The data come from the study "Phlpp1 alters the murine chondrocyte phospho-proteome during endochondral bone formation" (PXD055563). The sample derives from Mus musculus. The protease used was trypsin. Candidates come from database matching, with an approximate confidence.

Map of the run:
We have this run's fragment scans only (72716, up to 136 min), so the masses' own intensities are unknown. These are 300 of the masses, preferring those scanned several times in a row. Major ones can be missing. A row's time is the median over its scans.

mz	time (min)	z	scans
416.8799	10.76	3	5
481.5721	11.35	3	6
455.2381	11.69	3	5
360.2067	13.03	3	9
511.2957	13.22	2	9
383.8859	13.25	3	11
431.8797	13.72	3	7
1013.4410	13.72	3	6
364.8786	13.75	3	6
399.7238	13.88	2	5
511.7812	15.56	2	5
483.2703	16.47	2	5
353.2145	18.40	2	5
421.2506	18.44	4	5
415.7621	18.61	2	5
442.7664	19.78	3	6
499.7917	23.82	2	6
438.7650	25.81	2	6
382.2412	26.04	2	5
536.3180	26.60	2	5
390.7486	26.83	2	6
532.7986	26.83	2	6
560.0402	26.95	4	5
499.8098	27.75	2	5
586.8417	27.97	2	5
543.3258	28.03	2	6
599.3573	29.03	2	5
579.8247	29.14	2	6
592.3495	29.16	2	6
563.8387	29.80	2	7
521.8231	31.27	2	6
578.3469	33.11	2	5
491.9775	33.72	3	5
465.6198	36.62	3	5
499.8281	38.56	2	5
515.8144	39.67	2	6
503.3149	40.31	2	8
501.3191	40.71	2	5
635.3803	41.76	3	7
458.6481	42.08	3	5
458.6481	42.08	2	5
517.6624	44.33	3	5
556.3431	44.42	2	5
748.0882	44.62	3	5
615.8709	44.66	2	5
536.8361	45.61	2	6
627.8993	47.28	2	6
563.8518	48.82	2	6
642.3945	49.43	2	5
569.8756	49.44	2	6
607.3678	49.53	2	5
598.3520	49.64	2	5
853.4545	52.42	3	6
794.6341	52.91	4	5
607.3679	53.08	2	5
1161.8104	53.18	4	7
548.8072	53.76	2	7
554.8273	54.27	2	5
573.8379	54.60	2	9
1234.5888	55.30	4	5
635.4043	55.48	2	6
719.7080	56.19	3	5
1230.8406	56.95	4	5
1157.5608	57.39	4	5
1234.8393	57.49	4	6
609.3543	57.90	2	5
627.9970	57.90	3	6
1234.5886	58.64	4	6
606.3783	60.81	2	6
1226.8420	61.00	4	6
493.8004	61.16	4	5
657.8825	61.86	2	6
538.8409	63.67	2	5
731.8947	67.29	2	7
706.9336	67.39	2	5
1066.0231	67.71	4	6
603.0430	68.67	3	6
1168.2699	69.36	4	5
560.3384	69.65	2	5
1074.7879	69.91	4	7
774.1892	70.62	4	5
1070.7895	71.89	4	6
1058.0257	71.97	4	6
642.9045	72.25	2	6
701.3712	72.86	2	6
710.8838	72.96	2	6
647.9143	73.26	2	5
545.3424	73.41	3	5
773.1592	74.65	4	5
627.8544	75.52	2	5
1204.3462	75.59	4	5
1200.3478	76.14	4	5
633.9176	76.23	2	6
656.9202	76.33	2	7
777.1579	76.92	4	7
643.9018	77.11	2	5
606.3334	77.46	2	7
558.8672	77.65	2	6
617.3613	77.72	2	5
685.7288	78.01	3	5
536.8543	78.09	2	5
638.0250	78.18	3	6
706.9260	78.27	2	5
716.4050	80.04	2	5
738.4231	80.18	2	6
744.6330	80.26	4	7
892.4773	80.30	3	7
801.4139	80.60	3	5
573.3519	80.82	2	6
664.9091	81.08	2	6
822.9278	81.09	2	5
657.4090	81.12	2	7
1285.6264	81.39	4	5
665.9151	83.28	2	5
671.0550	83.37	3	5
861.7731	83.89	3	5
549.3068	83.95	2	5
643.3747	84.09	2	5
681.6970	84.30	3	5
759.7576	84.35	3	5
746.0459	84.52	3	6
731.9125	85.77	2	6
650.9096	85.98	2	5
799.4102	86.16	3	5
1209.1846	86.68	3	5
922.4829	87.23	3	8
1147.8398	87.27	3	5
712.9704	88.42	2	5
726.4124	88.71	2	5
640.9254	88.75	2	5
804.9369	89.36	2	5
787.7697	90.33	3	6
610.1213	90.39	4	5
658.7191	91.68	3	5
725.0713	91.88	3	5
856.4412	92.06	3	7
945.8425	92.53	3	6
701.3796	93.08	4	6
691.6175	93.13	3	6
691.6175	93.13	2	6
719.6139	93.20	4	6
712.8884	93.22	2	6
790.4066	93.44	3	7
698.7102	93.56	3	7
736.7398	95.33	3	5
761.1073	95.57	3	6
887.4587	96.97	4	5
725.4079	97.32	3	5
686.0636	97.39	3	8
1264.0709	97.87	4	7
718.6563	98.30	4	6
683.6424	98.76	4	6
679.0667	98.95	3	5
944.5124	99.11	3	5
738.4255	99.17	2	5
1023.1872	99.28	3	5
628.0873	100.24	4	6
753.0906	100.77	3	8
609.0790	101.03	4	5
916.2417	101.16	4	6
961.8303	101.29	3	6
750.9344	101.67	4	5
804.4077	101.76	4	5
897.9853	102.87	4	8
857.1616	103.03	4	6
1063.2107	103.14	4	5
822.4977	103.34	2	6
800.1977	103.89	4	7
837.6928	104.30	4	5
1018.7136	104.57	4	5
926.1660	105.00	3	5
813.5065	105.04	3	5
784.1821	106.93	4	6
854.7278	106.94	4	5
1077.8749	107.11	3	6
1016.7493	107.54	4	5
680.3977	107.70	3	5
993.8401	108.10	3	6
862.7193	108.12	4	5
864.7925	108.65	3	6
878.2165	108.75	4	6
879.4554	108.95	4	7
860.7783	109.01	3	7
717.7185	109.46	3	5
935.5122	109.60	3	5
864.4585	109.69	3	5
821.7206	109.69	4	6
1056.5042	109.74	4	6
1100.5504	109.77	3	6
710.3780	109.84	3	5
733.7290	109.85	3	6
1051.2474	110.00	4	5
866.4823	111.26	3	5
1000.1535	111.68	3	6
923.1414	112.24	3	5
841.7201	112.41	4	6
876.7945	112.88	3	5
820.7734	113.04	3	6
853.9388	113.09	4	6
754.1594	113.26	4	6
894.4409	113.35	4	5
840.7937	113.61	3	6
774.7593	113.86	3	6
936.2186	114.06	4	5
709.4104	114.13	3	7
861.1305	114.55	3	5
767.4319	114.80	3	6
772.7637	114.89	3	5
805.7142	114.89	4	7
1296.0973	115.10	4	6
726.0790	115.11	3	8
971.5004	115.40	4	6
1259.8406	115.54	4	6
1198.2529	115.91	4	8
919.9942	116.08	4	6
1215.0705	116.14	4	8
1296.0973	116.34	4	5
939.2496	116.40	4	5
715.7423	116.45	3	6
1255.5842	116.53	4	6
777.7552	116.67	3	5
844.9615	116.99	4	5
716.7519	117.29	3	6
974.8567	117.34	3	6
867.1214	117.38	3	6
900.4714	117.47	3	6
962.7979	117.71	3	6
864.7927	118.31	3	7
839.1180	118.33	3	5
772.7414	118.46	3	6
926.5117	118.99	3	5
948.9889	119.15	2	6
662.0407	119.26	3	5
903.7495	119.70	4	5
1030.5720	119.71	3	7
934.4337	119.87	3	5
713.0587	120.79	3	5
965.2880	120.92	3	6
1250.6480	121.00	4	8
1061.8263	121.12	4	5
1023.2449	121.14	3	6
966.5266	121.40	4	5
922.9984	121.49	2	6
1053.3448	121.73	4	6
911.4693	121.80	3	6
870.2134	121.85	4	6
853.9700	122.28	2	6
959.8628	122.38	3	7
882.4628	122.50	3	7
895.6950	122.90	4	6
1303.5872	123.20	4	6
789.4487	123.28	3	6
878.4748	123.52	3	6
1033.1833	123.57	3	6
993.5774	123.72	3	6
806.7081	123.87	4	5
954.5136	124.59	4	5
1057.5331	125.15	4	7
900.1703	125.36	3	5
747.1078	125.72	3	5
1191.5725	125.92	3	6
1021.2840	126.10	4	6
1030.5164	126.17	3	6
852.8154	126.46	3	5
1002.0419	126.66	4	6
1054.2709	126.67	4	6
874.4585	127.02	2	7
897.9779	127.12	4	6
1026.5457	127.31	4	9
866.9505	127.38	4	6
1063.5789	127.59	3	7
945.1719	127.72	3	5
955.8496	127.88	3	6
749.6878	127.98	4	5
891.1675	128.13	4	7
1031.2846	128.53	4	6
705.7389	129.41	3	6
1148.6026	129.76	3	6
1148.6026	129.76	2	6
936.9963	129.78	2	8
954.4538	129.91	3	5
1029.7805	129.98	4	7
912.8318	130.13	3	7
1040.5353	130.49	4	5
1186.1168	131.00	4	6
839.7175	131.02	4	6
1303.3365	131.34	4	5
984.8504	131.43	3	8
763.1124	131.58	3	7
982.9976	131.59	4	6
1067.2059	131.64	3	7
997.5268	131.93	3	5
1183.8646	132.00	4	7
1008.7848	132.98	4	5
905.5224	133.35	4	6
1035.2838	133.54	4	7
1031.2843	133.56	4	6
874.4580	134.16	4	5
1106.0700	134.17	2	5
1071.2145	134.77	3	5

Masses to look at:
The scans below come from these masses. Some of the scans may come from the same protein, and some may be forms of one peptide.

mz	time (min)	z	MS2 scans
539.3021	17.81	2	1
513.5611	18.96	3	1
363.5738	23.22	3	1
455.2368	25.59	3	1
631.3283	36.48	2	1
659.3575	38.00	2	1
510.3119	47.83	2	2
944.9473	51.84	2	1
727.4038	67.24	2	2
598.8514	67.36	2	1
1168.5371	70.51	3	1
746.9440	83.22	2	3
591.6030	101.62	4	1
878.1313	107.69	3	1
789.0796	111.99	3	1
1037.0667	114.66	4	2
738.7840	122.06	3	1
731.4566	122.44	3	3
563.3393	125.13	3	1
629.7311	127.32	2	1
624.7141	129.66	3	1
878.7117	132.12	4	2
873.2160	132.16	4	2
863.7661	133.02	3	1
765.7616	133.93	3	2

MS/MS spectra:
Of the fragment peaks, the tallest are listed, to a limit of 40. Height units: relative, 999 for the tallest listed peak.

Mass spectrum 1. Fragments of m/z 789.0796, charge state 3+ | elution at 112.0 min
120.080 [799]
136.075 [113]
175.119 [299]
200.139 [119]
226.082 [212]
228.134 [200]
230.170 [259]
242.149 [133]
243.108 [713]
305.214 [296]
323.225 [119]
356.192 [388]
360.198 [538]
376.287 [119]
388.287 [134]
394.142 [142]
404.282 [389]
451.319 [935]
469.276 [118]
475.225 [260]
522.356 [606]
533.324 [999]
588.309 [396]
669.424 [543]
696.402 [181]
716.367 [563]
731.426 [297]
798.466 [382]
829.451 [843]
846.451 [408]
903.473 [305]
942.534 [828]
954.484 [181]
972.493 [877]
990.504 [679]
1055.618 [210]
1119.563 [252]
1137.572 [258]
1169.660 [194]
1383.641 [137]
Candidate: [TMTpro]-VEPTDGSFMDAIEFAK[TMTpro]
Confidence: high
Fragment assignments: 533.324 is b2; 451.319 is y1; 972.493 is b7-H2O; 120.080 is F immonium; 990.504 is b7; 522.356 is y2; 669.424 is y3; 846.451 is b5; 404.282 is b1; 798.466 is y4; 903.473 is b6; 731.426 is b4; 305.214 is whole tag; 1137.572 is b8; 1119.563 is b8-H2O; 394.142 is int. FMD; 1383.641 is b10; 376.287 is a1

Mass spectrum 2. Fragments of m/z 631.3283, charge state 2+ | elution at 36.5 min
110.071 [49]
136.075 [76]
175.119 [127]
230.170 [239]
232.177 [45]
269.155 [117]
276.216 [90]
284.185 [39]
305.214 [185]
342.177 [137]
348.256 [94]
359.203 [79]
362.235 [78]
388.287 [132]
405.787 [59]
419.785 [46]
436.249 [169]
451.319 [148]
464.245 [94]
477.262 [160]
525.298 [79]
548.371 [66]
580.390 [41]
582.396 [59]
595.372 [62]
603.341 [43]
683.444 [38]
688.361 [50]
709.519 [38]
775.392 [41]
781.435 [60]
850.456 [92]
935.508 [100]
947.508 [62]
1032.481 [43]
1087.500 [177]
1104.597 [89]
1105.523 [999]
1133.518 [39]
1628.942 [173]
Candidate: [TMTpro]-GYYSQPSR
Confidence: fairly high
Fragment assignments: 305.214 is whole tag; 342.177 is y3-NH3; 175.119 is y1; 359.203 is y3; 525.298 is b2; 362.235 is b1; 136.075 is Y immonium; 688.361 is b3; 775.392 is b4

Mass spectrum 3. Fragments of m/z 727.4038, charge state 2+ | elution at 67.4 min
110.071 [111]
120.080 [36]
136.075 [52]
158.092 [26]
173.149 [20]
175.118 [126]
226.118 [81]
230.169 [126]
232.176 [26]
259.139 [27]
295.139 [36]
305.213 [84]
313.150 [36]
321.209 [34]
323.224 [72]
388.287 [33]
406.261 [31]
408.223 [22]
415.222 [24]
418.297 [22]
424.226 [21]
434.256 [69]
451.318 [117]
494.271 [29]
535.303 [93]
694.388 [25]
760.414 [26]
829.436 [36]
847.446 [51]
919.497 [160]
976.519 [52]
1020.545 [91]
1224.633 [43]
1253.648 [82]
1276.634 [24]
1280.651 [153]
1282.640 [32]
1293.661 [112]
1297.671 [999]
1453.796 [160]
Candidate: [TMTpro]-ETPQSLAFTR
Confidence: high
Fragment assignments: 919.497 is y8; 1453.796 is prec; 175.118 is y1; 535.303 is b2; 1020.545 is y9; 305.213 is whole tag; 434.256 is b1; 847.446 is b5; 829.436 is b5-H2O; 313.150 is int. PQS; 120.080 is F immonium; 295.139 is int. PQS-H2O; 406.261 is a1; 494.271 is y4; 259.139 is y2-NH3; 158.092 is y1-NH3; 760.414 is b4; 694.388 is y6

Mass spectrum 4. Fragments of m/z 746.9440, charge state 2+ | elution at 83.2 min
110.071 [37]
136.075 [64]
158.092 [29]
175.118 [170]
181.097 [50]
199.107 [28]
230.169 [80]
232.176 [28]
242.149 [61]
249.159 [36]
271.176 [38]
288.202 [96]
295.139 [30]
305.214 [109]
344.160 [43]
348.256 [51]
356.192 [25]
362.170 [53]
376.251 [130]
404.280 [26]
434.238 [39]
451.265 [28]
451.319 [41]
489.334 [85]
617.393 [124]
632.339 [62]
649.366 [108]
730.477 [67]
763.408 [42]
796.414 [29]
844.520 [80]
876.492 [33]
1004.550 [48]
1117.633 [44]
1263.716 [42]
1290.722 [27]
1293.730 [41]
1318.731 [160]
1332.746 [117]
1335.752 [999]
Candidate: [TMTpro]-AIQLNPTYIR
Confidence: high
Fragment assignments: 175.118 is y1; 376.251 is b1; 617.393 is b3; 305.214 is whole tag; 649.366 is y5; 288.202 is y2; 489.334 is b2; 844.520 is b5; 730.477 is b4; 136.075 is Y immonium; 632.339 is y5-NH3; 362.170 is int. PTY; 348.256 is a1; 1004.550 is y8; 1117.633 is y9; 344.160 is int. PTY-H2O; 763.408 is y6; 434.238 is y3-NH3; 271.176 is y2-NH3; 876.492 is y7; 158.092 is y1-NH3; 451.265 is y3; 356.192 is int. QLN

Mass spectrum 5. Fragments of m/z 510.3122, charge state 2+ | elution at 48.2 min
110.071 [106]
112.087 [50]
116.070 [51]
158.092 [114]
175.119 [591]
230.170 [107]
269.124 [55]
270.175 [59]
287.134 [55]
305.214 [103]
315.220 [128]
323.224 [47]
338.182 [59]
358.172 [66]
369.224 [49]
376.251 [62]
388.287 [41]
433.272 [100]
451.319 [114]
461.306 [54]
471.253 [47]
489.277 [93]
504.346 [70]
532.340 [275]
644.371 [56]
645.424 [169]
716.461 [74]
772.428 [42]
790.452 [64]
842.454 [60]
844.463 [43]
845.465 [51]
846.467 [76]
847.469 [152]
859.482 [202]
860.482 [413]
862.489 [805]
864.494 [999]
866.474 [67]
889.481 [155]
Candidate: [TMTpro]-AGVLAER
Confidence: high
Fragment assignments: 175.119 is y1; 532.340 is b3; 645.424 is b4; 158.092 is y1-NH3; 305.214 is whole tag; 433.272 is b2; 716.461 is b5; 504.346 is a3; 358.172 is y3-NH3; 376.251 is b1; 644.371 is y6; 287.134 is y2-NH3; 112.087 is R-NH3 immonium; 471.253 is y4-NH3

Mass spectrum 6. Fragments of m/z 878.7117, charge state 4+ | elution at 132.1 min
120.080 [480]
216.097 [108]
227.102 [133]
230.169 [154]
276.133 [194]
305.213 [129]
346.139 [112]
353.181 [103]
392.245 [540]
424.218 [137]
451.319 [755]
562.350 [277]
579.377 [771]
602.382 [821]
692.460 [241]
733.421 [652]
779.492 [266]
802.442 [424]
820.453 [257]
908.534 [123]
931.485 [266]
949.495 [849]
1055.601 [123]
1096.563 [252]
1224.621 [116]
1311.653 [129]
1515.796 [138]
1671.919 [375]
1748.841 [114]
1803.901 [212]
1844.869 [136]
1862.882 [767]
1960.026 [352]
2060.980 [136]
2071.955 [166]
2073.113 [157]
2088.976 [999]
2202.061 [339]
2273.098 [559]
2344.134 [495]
Candidate: [TMTpro]-SPLMSEFQSQISSNPELAAIFESIQK[TMTpro], carrying a sodium ion in place of a proton (+21.982 Da) at an undetermined site
Confidence: fairly high
Fragment assignments: 2088.976 is b16; 949.495 is b6; 602.382 is b3; 579.377 is y2; 451.319 is y1; 733.421 is b4; 2273.098 is b18; 392.245 is b1; 2344.134 is b19; 120.080 is F immonium; 802.442 is b5-H2O; 1671.919 is y12; 1960.026 is y15; 2202.061 is b17; 562.350 is y2-NH3; 931.485 is b6-H2O; 779.492 is y4; 820.453 is b5; 1096.563 is b7; 692.460 is y3; 276.133 is int. FQ; 2071.955 is b16-NH3; 2073.113 is y16; 2060.980 is a16; 1311.653 is b9; 305.213 is whole tag; 1055.601 is y6; 908.534 is y5; 1224.621 is b8; 216.097 is int. QS

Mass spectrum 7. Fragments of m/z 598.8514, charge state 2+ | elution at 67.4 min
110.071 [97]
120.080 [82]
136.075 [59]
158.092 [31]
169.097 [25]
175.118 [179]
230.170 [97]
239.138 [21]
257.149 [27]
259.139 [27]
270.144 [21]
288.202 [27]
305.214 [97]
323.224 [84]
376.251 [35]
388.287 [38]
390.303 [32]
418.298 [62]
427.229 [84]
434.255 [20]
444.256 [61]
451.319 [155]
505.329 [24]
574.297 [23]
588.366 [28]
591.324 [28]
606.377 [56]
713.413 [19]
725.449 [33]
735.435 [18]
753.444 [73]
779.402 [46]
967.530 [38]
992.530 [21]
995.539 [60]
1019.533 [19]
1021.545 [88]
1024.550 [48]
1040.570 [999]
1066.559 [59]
Candidate: [TMTpro]-LSTFPATR
Confidence: high
Fragment assignments: 175.118 is y1; 305.214 is whole tag; 427.229 is y4-NH3; 120.080 is F immonium; 753.444 is b4; 418.298 is b1; 444.256 is y4; 606.377 is b3; 779.402 is y7; 725.449 is a4; 390.303 is a1; 158.092 is y1-NH3; 588.366 is b3-H2O; 591.324 is y5; 259.139 is y2-NH3; 505.329 is b2; 574.297 is y5-NH3; 270.144 is int. PAT; 735.435 is b4-H2O

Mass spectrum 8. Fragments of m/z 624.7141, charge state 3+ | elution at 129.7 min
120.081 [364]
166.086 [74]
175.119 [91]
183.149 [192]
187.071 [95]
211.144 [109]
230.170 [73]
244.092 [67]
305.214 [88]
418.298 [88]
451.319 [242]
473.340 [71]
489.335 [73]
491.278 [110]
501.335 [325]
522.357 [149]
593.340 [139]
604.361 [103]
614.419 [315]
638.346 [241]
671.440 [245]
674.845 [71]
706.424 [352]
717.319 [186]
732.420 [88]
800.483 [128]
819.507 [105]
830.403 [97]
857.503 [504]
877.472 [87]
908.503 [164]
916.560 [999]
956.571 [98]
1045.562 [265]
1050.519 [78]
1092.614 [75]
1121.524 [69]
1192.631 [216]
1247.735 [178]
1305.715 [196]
Candidate: [TMTpro]-PVLGEGVPILASFLR
Confidence: high
Fragment assignments: 916.560 is y8; 857.503 is b6; 120.081 is F immonium; 706.424 is y6; 501.335 is b2; 614.419 is b3; 671.440 is b4; 183.149 is int. PI-CO; 593.340 is y5; 800.483 is b5; 211.144 is int. PI; 819.507 is y7; 956.571 is b7; 187.071 is int. GE; 175.119 is y1; 305.214 is whole tag; 473.340 is a2; 244.092 is int. GEG

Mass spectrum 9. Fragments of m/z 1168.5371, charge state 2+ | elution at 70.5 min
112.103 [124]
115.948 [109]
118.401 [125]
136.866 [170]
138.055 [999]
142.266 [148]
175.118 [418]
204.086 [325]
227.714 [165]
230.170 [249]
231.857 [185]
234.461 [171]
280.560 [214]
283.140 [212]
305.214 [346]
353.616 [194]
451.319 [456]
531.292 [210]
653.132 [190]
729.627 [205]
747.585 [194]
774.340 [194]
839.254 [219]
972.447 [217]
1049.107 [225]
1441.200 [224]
Candidate: no confident match

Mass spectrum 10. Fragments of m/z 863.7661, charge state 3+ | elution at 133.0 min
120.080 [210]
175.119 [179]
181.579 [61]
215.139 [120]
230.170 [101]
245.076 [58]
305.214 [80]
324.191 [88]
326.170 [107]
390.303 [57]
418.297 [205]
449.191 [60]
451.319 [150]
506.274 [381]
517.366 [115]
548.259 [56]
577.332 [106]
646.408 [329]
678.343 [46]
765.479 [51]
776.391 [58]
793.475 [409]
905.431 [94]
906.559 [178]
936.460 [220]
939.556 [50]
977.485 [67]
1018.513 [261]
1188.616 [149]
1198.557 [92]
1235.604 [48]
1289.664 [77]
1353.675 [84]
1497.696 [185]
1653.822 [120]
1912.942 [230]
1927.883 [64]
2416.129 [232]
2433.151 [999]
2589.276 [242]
Candidate: [TMTpro]-QEDVSVQLEALDIMADMLSR + a sodium ion in place of a proton (+21.982 Da) (site open)
Confidence: low
Fragment assignments: 506.274 is y4; 2589.276 is prec; 1912.942 is y17; 936.460 is y8; 175.119 is y1; 1653.822 is b12; 305.214 is whole tag; 1235.604 is y11

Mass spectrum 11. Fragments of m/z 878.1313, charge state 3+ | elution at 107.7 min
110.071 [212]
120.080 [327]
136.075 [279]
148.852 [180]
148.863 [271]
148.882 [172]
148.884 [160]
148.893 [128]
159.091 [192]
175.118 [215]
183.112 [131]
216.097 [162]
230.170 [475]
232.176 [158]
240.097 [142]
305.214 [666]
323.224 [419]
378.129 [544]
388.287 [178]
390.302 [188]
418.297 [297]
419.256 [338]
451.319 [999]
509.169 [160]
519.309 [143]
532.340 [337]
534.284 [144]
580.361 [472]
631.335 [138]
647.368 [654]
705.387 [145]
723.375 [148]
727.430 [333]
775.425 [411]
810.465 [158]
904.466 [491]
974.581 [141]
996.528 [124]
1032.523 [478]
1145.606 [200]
Candidate: [TMTpro]-NLDQEQLSQVLDAM[Oxidation]FEK[TMTpro]
Confidence: high
Fragment assignments: 451.319 is y1; 305.214 is whole tag; 647.368 is b3; 904.466 is b5; 1032.523 is b6; 580.361 is y2; 775.425 is b4; 419.256 is b1; 532.340 is b2; 727.430 is y3; 120.080 is F immonium; 1145.606 is b7; 216.097 is int. SQ; 810.465 is y4-CH4SO; 996.528 is y6-CH4SO

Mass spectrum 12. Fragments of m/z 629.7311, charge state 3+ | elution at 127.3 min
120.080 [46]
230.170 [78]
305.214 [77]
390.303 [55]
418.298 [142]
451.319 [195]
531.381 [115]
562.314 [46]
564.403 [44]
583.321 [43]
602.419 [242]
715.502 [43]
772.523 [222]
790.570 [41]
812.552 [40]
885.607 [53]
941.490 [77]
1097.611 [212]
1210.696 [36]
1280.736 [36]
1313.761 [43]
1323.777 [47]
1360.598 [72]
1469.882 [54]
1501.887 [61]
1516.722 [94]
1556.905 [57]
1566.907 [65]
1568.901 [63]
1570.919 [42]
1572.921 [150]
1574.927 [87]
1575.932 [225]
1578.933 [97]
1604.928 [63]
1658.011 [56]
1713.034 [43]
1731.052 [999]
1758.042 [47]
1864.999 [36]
Candidate: [TMTpro]-LGTLSALDILIK[TMTpro] and a sodium ion in place of a proton (+21.982 Da), position not fixed by the fragments
Confidence: low
Fragment assignments: 1097.611 is b8; 451.319 is y1; 418.298 is b1; 305.214 is whole tag; 390.303 is a1; 1469.882 is y11; 1323.777 is b10; 564.403 is y2; 790.570 is y4; 1210.696 is b9

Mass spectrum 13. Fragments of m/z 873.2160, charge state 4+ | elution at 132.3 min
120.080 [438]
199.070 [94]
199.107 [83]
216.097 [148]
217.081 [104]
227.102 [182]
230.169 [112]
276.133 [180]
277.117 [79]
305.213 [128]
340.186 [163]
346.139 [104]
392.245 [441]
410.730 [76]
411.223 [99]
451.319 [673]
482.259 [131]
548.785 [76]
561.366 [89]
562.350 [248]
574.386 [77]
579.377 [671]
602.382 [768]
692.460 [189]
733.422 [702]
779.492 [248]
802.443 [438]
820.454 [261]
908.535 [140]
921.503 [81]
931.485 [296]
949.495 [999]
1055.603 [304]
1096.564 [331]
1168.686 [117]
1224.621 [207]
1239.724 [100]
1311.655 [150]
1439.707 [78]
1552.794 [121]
Against scan 6, this peptide measures about 21.98 Da lighter. Recurring here: scan 6's b8, b9, y1, y2, y3, y4, y5 and y6.
Candidate: [TMTpro]-SPLMSEFQSQISSNPELAAIFESIQK[TMTpro]
Confidence: high
Fragment assignments: 949.495 is b6; 602.382 is b3; 733.422 is b4; 451.319 is y1; 579.377 is y2; 392.245 is b1; 120.080 is F immonium; 802.443 is b5-H2O; 1096.564 is b7; 1055.603 is y6; 931.485 is b6-H2O; 820.454 is b5; 562.350 is y2-NH3; 779.492 is y4; 1224.621 is b8; 692.460 is y3; 227.102 is int. PE; 276.133 is int. FQ; 340.186 is int. PEL; 1311.655 is b9; 216.097 is int. QS; 908.535 is y5; 482.259 is int. PELAA; 305.213 is whole tag; 1552.794 is b11; 1168.686 is y7; 217.081 is int. SE; 1239.724 is y8; 411.223 is int. PELA; 199.070 is int. SE-H2O; 561.366 is y2-H2O; 199.107 is int. PE-CO; 921.503 is a6; 277.117 is int. EF; 1439.707 is b10; 574.386 is a3

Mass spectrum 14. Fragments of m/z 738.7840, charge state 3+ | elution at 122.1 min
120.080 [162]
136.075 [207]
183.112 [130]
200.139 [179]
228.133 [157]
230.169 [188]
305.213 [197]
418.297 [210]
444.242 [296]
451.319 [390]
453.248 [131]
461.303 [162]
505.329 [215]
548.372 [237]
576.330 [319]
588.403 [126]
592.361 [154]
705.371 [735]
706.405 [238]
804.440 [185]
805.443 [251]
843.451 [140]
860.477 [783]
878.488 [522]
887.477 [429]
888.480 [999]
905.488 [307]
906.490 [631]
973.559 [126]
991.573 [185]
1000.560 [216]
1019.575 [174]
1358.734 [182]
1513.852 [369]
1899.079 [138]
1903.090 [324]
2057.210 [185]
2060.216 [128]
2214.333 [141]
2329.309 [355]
Candidate: [TMTpro]-ILGIPVIITEQYPK[TMTpro] plus a sodium ion in place of a proton (+21.982 Da), site not determined
Confidence: low
Fragment assignments: 451.319 is y1; 1513.852 is y10; 548.372 is y2; 418.297 is b1; 136.075 is Y immonium; 305.213 is whole tag; 2214.333 is prec; 588.403 is b3

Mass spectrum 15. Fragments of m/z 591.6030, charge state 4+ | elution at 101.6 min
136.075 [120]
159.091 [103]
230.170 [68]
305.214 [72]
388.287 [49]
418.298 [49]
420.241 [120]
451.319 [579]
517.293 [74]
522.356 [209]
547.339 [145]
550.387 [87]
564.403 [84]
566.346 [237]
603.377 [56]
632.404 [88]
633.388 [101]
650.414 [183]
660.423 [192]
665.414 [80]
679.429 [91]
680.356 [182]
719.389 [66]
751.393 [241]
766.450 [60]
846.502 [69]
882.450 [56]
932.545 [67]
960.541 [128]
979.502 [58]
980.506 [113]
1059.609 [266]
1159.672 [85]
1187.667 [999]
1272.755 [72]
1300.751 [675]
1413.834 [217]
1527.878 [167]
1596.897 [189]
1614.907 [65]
Candidate: [TMTpro]-REEQIVQLLNSVQAK[TMTpro]
Confidence: high
Fragment assignments: 1187.667 is b7; 1300.751 is b8; 451.319 is y1; 1059.609 is b6; 1413.834 is b9; 522.356 is y2; 1596.897 is b11-H2O; 650.414 is y3; 1527.878 is b10; 960.541 is b5; 633.388 is y3-NH3; 632.404 is y3-H2O; 1159.672 is a7; 305.214 is whole tag; 1272.755 is a8; 932.545 is y6-H2O; 1614.907 is b11

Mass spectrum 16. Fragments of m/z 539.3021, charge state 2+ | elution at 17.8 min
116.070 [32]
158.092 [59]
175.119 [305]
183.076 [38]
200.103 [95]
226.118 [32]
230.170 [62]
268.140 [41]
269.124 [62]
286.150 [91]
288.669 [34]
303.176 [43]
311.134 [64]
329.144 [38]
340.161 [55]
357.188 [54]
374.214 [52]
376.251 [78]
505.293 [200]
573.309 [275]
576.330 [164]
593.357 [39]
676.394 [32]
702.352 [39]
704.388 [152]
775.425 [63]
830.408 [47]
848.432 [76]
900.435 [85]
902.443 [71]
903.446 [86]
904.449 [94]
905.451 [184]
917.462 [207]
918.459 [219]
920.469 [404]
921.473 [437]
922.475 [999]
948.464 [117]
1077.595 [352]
Candidate: [TMTpro]-AEAQAQR
Confidence: high
Fragment assignments: 1077.595 is prec; 175.119 is y1; 573.309 is y5; 505.293 is b2; 576.330 is b3; 704.388 is b4; 286.150 is y2-NH3; 376.251 is b1; 311.134 is int. EAQ-H2O; 775.425 is b5; 158.092 is y1-NH3; 357.188 is y3-NH3; 374.214 is y3; 303.176 is y2; 702.352 is y6; 329.144 is int. EAQ; 676.394 is a4

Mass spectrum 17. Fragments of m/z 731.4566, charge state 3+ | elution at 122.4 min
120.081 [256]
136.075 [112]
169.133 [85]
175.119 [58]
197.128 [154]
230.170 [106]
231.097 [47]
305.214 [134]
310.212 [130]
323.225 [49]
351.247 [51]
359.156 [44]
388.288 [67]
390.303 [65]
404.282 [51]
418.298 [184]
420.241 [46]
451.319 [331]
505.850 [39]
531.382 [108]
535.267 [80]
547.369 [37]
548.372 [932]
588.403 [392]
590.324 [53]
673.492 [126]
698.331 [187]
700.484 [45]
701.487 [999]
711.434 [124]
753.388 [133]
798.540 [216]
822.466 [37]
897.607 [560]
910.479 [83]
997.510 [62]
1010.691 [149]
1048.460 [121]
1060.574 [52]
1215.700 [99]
Candidate: [TMTpro]-ILGIPVIITEQYPK[TMTpro]
Confidence: high
Fragment assignments: 701.487 is b4; 548.372 is y2; 897.607 is b6; 588.403 is b3; 451.319 is y1; 798.540 is b5; 418.298 is b1; 197.128 is int. PV; 1010.691 is b7; 305.214 is whole tag; 310.212 is int. IPV; 673.492 is a4; 711.434 is y3; 136.075 is Y immonium; 531.382 is b2; 169.133 is int. PV-CO; 390.303 is a1; 231.097 is int. TE; 359.156 is int. TEQ; 822.466 is y4-NH3

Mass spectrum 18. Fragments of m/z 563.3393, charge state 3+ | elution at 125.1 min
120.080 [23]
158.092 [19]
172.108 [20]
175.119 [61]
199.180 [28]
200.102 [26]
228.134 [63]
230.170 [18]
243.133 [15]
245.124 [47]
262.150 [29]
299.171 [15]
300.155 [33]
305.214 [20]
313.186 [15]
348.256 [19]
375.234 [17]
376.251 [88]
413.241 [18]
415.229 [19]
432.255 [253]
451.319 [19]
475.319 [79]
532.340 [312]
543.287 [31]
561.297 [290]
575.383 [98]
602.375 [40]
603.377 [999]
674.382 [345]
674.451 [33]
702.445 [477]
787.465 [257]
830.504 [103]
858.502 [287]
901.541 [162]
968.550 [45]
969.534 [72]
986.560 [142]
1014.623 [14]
Candidate: [TMTpro]-AVGAVQALIEGLSR
Confidence: high
Fragment assignments: 603.377 is b4; 702.445 is b5; 674.382 is y6; 532.340 is b3; 561.297 is y5; 858.502 is y8; 787.465 is y7; 432.255 is y4; 901.541 is b7; 986.560 is y9; 830.504 is b6; 575.383 is a4; 376.251 is b1; 475.319 is b2; 969.534 is y9-NH3; 228.134 is int. VQ; 175.119 is y1; 245.124 is y2-NH3; 968.550 is y9-H2O; 300.155 is int. IEG; 674.451 is a5; 543.287 is y5-H2O; 262.150 is y2; 200.102 is int. QA; 305.214 is whole tag; 172.108 is int. QA-CO; 348.256 is a1; 415.229 is y4-NH3; 158.092 is y1-NH3; 413.241 is int. LIEG; 375.234 is y3; 243.133 is int. IE; 299.171 is int. AVQ; 313.186 is int. QAL; 1014.623 is b8

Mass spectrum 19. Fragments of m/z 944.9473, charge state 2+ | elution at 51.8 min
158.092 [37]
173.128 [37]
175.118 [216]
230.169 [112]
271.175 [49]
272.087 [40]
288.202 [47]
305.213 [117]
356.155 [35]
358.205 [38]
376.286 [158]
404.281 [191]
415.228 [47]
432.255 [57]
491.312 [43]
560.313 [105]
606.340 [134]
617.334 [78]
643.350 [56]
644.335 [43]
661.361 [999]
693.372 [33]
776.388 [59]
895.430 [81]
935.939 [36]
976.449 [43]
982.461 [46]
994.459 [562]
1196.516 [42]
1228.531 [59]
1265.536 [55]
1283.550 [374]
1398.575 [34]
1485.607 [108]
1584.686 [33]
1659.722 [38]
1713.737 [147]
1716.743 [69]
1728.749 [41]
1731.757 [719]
Candidate: [TMTpro]-VSDSSDSMDTGAGSIR
Confidence: high
Fragment assignments: 661.361 is y7; 994.459 is y10; 1283.550 is y13; 175.118 is y1; 404.281 is b1; 376.286 is a1; 606.340 is b3; 305.213 is whole tag; 1485.607 is y15; 560.313 is y6; 895.430 is b6; 1228.531 is b9; 776.388 is y8; 432.255 is y4; 643.350 is y7-H2O; 1265.536 is y13-H2O; 271.175 is y2-NH3; 415.228 is y4-NH3; 288.202 is y2; 982.461 is b7; 491.312 is b2; 644.335 is y7-NH3; 976.449 is y10-H2O; 1196.516 is y12; 358.205 is y3-NH3; 158.092 is y1-NH3; 935.939 is prec-H2O++; 1398.575 is y14; 693.372 is b4

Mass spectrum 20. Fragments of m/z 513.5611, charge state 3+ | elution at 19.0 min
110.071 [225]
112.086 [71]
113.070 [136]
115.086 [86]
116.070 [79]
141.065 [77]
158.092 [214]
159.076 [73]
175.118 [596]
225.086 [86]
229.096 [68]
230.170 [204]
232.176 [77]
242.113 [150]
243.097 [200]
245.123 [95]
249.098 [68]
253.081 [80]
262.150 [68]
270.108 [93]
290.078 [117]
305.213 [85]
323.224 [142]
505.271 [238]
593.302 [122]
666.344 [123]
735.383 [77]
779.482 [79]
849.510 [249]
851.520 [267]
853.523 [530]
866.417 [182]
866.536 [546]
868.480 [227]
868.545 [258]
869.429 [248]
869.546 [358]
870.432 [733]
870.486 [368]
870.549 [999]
Candidate: no reliable match

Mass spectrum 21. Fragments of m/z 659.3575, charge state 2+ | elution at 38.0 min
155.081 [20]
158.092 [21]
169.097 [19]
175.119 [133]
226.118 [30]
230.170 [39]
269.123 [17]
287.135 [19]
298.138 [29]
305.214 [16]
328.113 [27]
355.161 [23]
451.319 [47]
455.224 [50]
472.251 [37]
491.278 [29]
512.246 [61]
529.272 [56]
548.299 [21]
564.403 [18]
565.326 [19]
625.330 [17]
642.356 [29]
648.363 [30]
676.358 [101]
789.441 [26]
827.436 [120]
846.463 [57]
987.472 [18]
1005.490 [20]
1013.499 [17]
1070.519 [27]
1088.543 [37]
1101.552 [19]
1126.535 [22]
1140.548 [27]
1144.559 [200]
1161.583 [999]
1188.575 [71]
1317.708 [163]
Candidate: [TMTpro]-GEGGAQPLER
Confidence: medium
Fragment assignments: 1317.708 is prec; 175.119 is y1; 827.436 is y8; 676.358 is b5; 648.363 is a5; 491.278 is b2; 642.356 is y5; 548.299 is b3; 158.092 is y1-NH3; 287.135 is y2-NH3; 625.330 is y5-NH3; 305.214 is whole tag

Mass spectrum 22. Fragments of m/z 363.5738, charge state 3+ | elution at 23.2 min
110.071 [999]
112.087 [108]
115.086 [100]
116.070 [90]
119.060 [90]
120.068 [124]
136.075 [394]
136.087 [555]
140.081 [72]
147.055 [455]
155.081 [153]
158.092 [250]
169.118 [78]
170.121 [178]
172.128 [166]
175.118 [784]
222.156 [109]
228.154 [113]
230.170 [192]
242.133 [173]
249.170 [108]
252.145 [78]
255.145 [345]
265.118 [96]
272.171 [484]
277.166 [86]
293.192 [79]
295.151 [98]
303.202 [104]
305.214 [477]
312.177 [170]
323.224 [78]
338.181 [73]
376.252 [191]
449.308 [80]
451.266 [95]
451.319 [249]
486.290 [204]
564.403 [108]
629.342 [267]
Candidate: unassigned

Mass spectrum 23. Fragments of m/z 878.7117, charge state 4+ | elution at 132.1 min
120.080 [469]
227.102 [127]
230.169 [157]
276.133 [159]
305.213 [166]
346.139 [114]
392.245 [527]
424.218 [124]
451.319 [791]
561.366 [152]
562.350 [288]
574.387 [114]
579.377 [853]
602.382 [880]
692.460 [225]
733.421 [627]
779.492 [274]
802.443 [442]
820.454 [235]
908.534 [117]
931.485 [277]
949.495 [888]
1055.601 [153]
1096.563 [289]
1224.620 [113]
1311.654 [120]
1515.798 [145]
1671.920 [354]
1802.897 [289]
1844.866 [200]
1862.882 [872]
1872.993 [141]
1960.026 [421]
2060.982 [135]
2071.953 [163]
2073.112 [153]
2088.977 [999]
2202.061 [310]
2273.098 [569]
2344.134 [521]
The same precursor as scan 6 and at about the same time. Recurring here: that scan's y2, y3, y4, y5, y6, y12, y15 and y16.
Candidate: [TMTpro]-SPLMSEFQSQISSNPELAAIFESIQK[TMTpro], carrying a sodium ion in place of a proton (+21.982 Da) at an undetermined site
Confidence: fairly high
Fragment assignments: 2088.977 is b16; 949.495 is b6; 602.382 is b3; 579.377 is y2; 451.319 is y1; 733.421 is b4; 2273.098 is b18; 392.245 is b1; 2344.134 is b19; 120.080 is F immonium; 802.443 is b5-H2O; 1960.026 is y15; 1671.920 is y12; 2202.061 is b17; 1096.563 is b7; 562.350 is y2-NH3; 931.485 is b6-H2O; 779.492 is y4; 820.454 is b5; 692.460 is y3; 305.213 is whole tag; 2071.953 is b16-NH3; 276.133 is int. FQ; 2073.112 is y16; 1055.601 is y6; 561.366 is y2-H2O; 1872.993 is y14; 2060.982 is a16; 1311.654 is b9; 908.534 is y5; 574.387 is a3; 1224.620 is b8

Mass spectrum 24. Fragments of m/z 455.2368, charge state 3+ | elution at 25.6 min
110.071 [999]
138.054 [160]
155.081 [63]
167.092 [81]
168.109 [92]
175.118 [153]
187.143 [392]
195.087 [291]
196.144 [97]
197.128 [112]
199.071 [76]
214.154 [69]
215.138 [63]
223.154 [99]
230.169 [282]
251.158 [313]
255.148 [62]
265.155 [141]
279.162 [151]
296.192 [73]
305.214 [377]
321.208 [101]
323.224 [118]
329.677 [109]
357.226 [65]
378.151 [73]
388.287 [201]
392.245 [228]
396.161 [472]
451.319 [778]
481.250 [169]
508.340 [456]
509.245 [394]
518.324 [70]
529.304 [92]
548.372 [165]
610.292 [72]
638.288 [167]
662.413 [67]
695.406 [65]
Candidate: HGSNLEAM[Oxidation]GK[TMTpro]
Confidence: high
Fragment assignments: 110.071 is H immonium; 451.319 is y1; 396.161 is b4; 508.340 is y2; 509.245 is b5; 305.214 is whole tag; 195.087 is b2; 481.250 is a5; 638.288 is b6; 167.092 is a2; 378.151 is b4-H2O; 610.292 is a6; 662.413 is y4-CH4SO

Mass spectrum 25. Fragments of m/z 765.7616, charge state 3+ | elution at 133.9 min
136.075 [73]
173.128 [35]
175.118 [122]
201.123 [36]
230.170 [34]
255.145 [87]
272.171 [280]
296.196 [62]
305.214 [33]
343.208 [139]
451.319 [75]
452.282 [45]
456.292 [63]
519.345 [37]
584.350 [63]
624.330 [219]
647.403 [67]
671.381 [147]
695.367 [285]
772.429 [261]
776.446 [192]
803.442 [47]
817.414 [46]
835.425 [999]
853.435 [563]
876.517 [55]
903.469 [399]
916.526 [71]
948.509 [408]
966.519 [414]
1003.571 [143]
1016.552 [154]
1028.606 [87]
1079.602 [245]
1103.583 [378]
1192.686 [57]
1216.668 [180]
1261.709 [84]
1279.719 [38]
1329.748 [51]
Candidate: [TMTpro]-FGDAASLLLSLMTSQIAPR
Confidence: high
Fragment assignments: 835.425 is b6-H2O; 853.435 is b6; 966.519 is b7; 948.509 is b7-H2O; 903.469 is y8; 1103.583 is y10; 695.367 is b4; 272.171 is y2; 772.429 is y7; 1079.602 is b8; 624.330 is b3; 1216.668 is y11; 1016.552 is y9; 671.381 is y6; 343.208 is y3; 175.118 is y1; 255.145 is y2-NH3; 1261.709 is b10-H2O; 456.292 is y4; 584.350 is y5; 1192.686 is b9; 1329.748 is y12; 452.282 is b1; 1279.719 is b10; 201.123 is int. SL; 173.128 is int. SL-CO; 305.214 is whole tag
Another precursor seems to contribute: [TMTpro]-TIQEVAGYVLIALNTVER/3 at m/z 765.11, with 519.345 is b2; 647.403 is b3; 776.446 is b4; 1003.571 is b7; 1028.606 is y9

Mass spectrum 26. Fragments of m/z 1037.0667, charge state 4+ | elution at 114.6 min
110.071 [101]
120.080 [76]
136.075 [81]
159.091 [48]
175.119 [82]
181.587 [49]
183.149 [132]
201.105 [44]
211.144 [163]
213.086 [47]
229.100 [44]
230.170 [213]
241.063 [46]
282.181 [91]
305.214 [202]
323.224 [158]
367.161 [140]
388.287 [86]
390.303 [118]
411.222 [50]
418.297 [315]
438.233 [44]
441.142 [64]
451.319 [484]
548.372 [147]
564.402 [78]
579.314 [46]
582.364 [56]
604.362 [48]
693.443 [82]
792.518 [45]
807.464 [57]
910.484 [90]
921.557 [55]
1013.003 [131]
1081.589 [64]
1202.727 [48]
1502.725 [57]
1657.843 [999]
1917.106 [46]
Candidate: [TMTpro]-EAVRPSAVGEGQGDPPGDVLPTPLAPMPLAEVELK[TMTpro]
Confidence: low
Fragment assignments: 1657.843 is b14; 451.319 is y1; 305.214 is whole tag; 367.161 is int. GDPP; 282.181 is int. PLA; 693.443 is y3; 564.402 is y2; 921.557 is y5; 411.222 is int. PLAE; 1202.727 is y8; 604.362 is b3; 579.314 is int. PPGDVL; 792.518 is y4

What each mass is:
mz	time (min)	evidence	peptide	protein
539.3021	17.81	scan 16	[TMTpro]-AEAQAQR	Mrps26
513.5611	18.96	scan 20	unknown	-
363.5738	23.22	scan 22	unknown	-
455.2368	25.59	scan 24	HGSNLEAM[Oxidation]GK[TMTpro]	Acat2
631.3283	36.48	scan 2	[TMTpro]-GYYSQPSR	Tjp2
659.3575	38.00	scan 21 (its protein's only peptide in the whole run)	[TMTpro]-GEGGAQPLER (uncertain)	Arhgap31, if the peptide is right (rests on one peptide)
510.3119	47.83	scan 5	[TMTpro]-AGVLAER	Mrps26
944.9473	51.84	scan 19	[TMTpro]-VSDSSDSMDTGAGSIR	Atp5if1
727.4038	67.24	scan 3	[TMTpro]-ETPQSLAFTR	Tjp2
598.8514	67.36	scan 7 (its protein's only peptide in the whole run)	[TMTpro]-LSTFPATR	Uevld (rests on one peptide)
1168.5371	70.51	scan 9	unknown	-
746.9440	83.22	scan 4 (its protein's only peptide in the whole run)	[TMTpro]-AIQLNPTYIR	Ttc1 (rests on one peptide)
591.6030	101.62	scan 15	[TMTpro]-REEQIVQLLNSVQAK[TMTpro]	Dhx36
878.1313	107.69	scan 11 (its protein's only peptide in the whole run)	[TMTpro]-NLDQEQLSQVLDAM[Oxidation]FEK[TMTpro]	Prkar2a (rests on one peptide)
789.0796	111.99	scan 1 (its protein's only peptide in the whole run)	[TMTpro]-VEPTDGSFMDAIEFAK[TMTpro]	Adhfe1 (rests on one peptide)
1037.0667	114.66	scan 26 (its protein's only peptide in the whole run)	[TMTpro]-EAVRPSAVGEGQGDPPGDVLPTPLAPMPLAEVELK[TMTpro] (uncertain)	Gripap1, if the peptide is right (rests on one peptide)
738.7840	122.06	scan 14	[TMTpro]-ILGIPVIITEQYPK[TMTpro] + a sodium ion in place of a proton (+21.982 Da) (site open) (only a guess)	Isoc1, if the peptide is right
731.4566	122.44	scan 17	[TMTpro]-ILGIPVIITEQYPK[TMTpro]	Isoc1
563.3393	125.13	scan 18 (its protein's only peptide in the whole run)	[TMTpro]-AVGAVQALIEGLSR	Nrk (rests on one peptide)
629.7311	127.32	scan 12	[TMTpro]-LGTLSALDILIK[TMTpro] + a sodium ion in place of a proton (+21.982 Da) (site open) (only a guess)	Cand1, if the peptide is right
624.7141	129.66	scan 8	[TMTpro]-PVLGEGVPILASFLR	Cand1
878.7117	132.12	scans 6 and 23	[TMTpro]-SPLMSEFQSQISSNPELAAIFESIQK[TMTpro], carrying a sodium ion in place of a proton (+21.982 Da) at an undetermined site	Cand1
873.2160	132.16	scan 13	[TMTpro]-SPLMSEFQSQISSNPELAAIFESIQK[TMTpro]	Cand1
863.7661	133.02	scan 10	[TMTpro]-QEDVSVQLEALDIMADMLSR with a sodium ion in place of a proton (+21.982 Da); the site is not settled (only a guess)	Cand1, if the peptide is right
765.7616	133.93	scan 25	[TMTpro]-FGDAASLLLSLMTSQIAPR	Nup85

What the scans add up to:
- Scans 2 and 3: 2 peptides of Tight junction protein 2 (Tjp2, Q9Z0U1). These scans cover residues 598-607 and 1154-1161 of its 1167 residues.
- Scans 5 and 16: 2 peptides of Small ribosomal subunit protein mS26 (Mrps26, Q80ZS3). These scans cover residues 87-93 and 136-142 of its 200 residues.
- Scans 6, 8, 13 and 23: 2 peptides of Cullin-associated NEDD8-dissociated protein 1 (Cand1, Q6ZQ38). These scans cover residues 646-660 and 1192-1217 of its 1230 residues. Scans 10 and 12 may belong here too.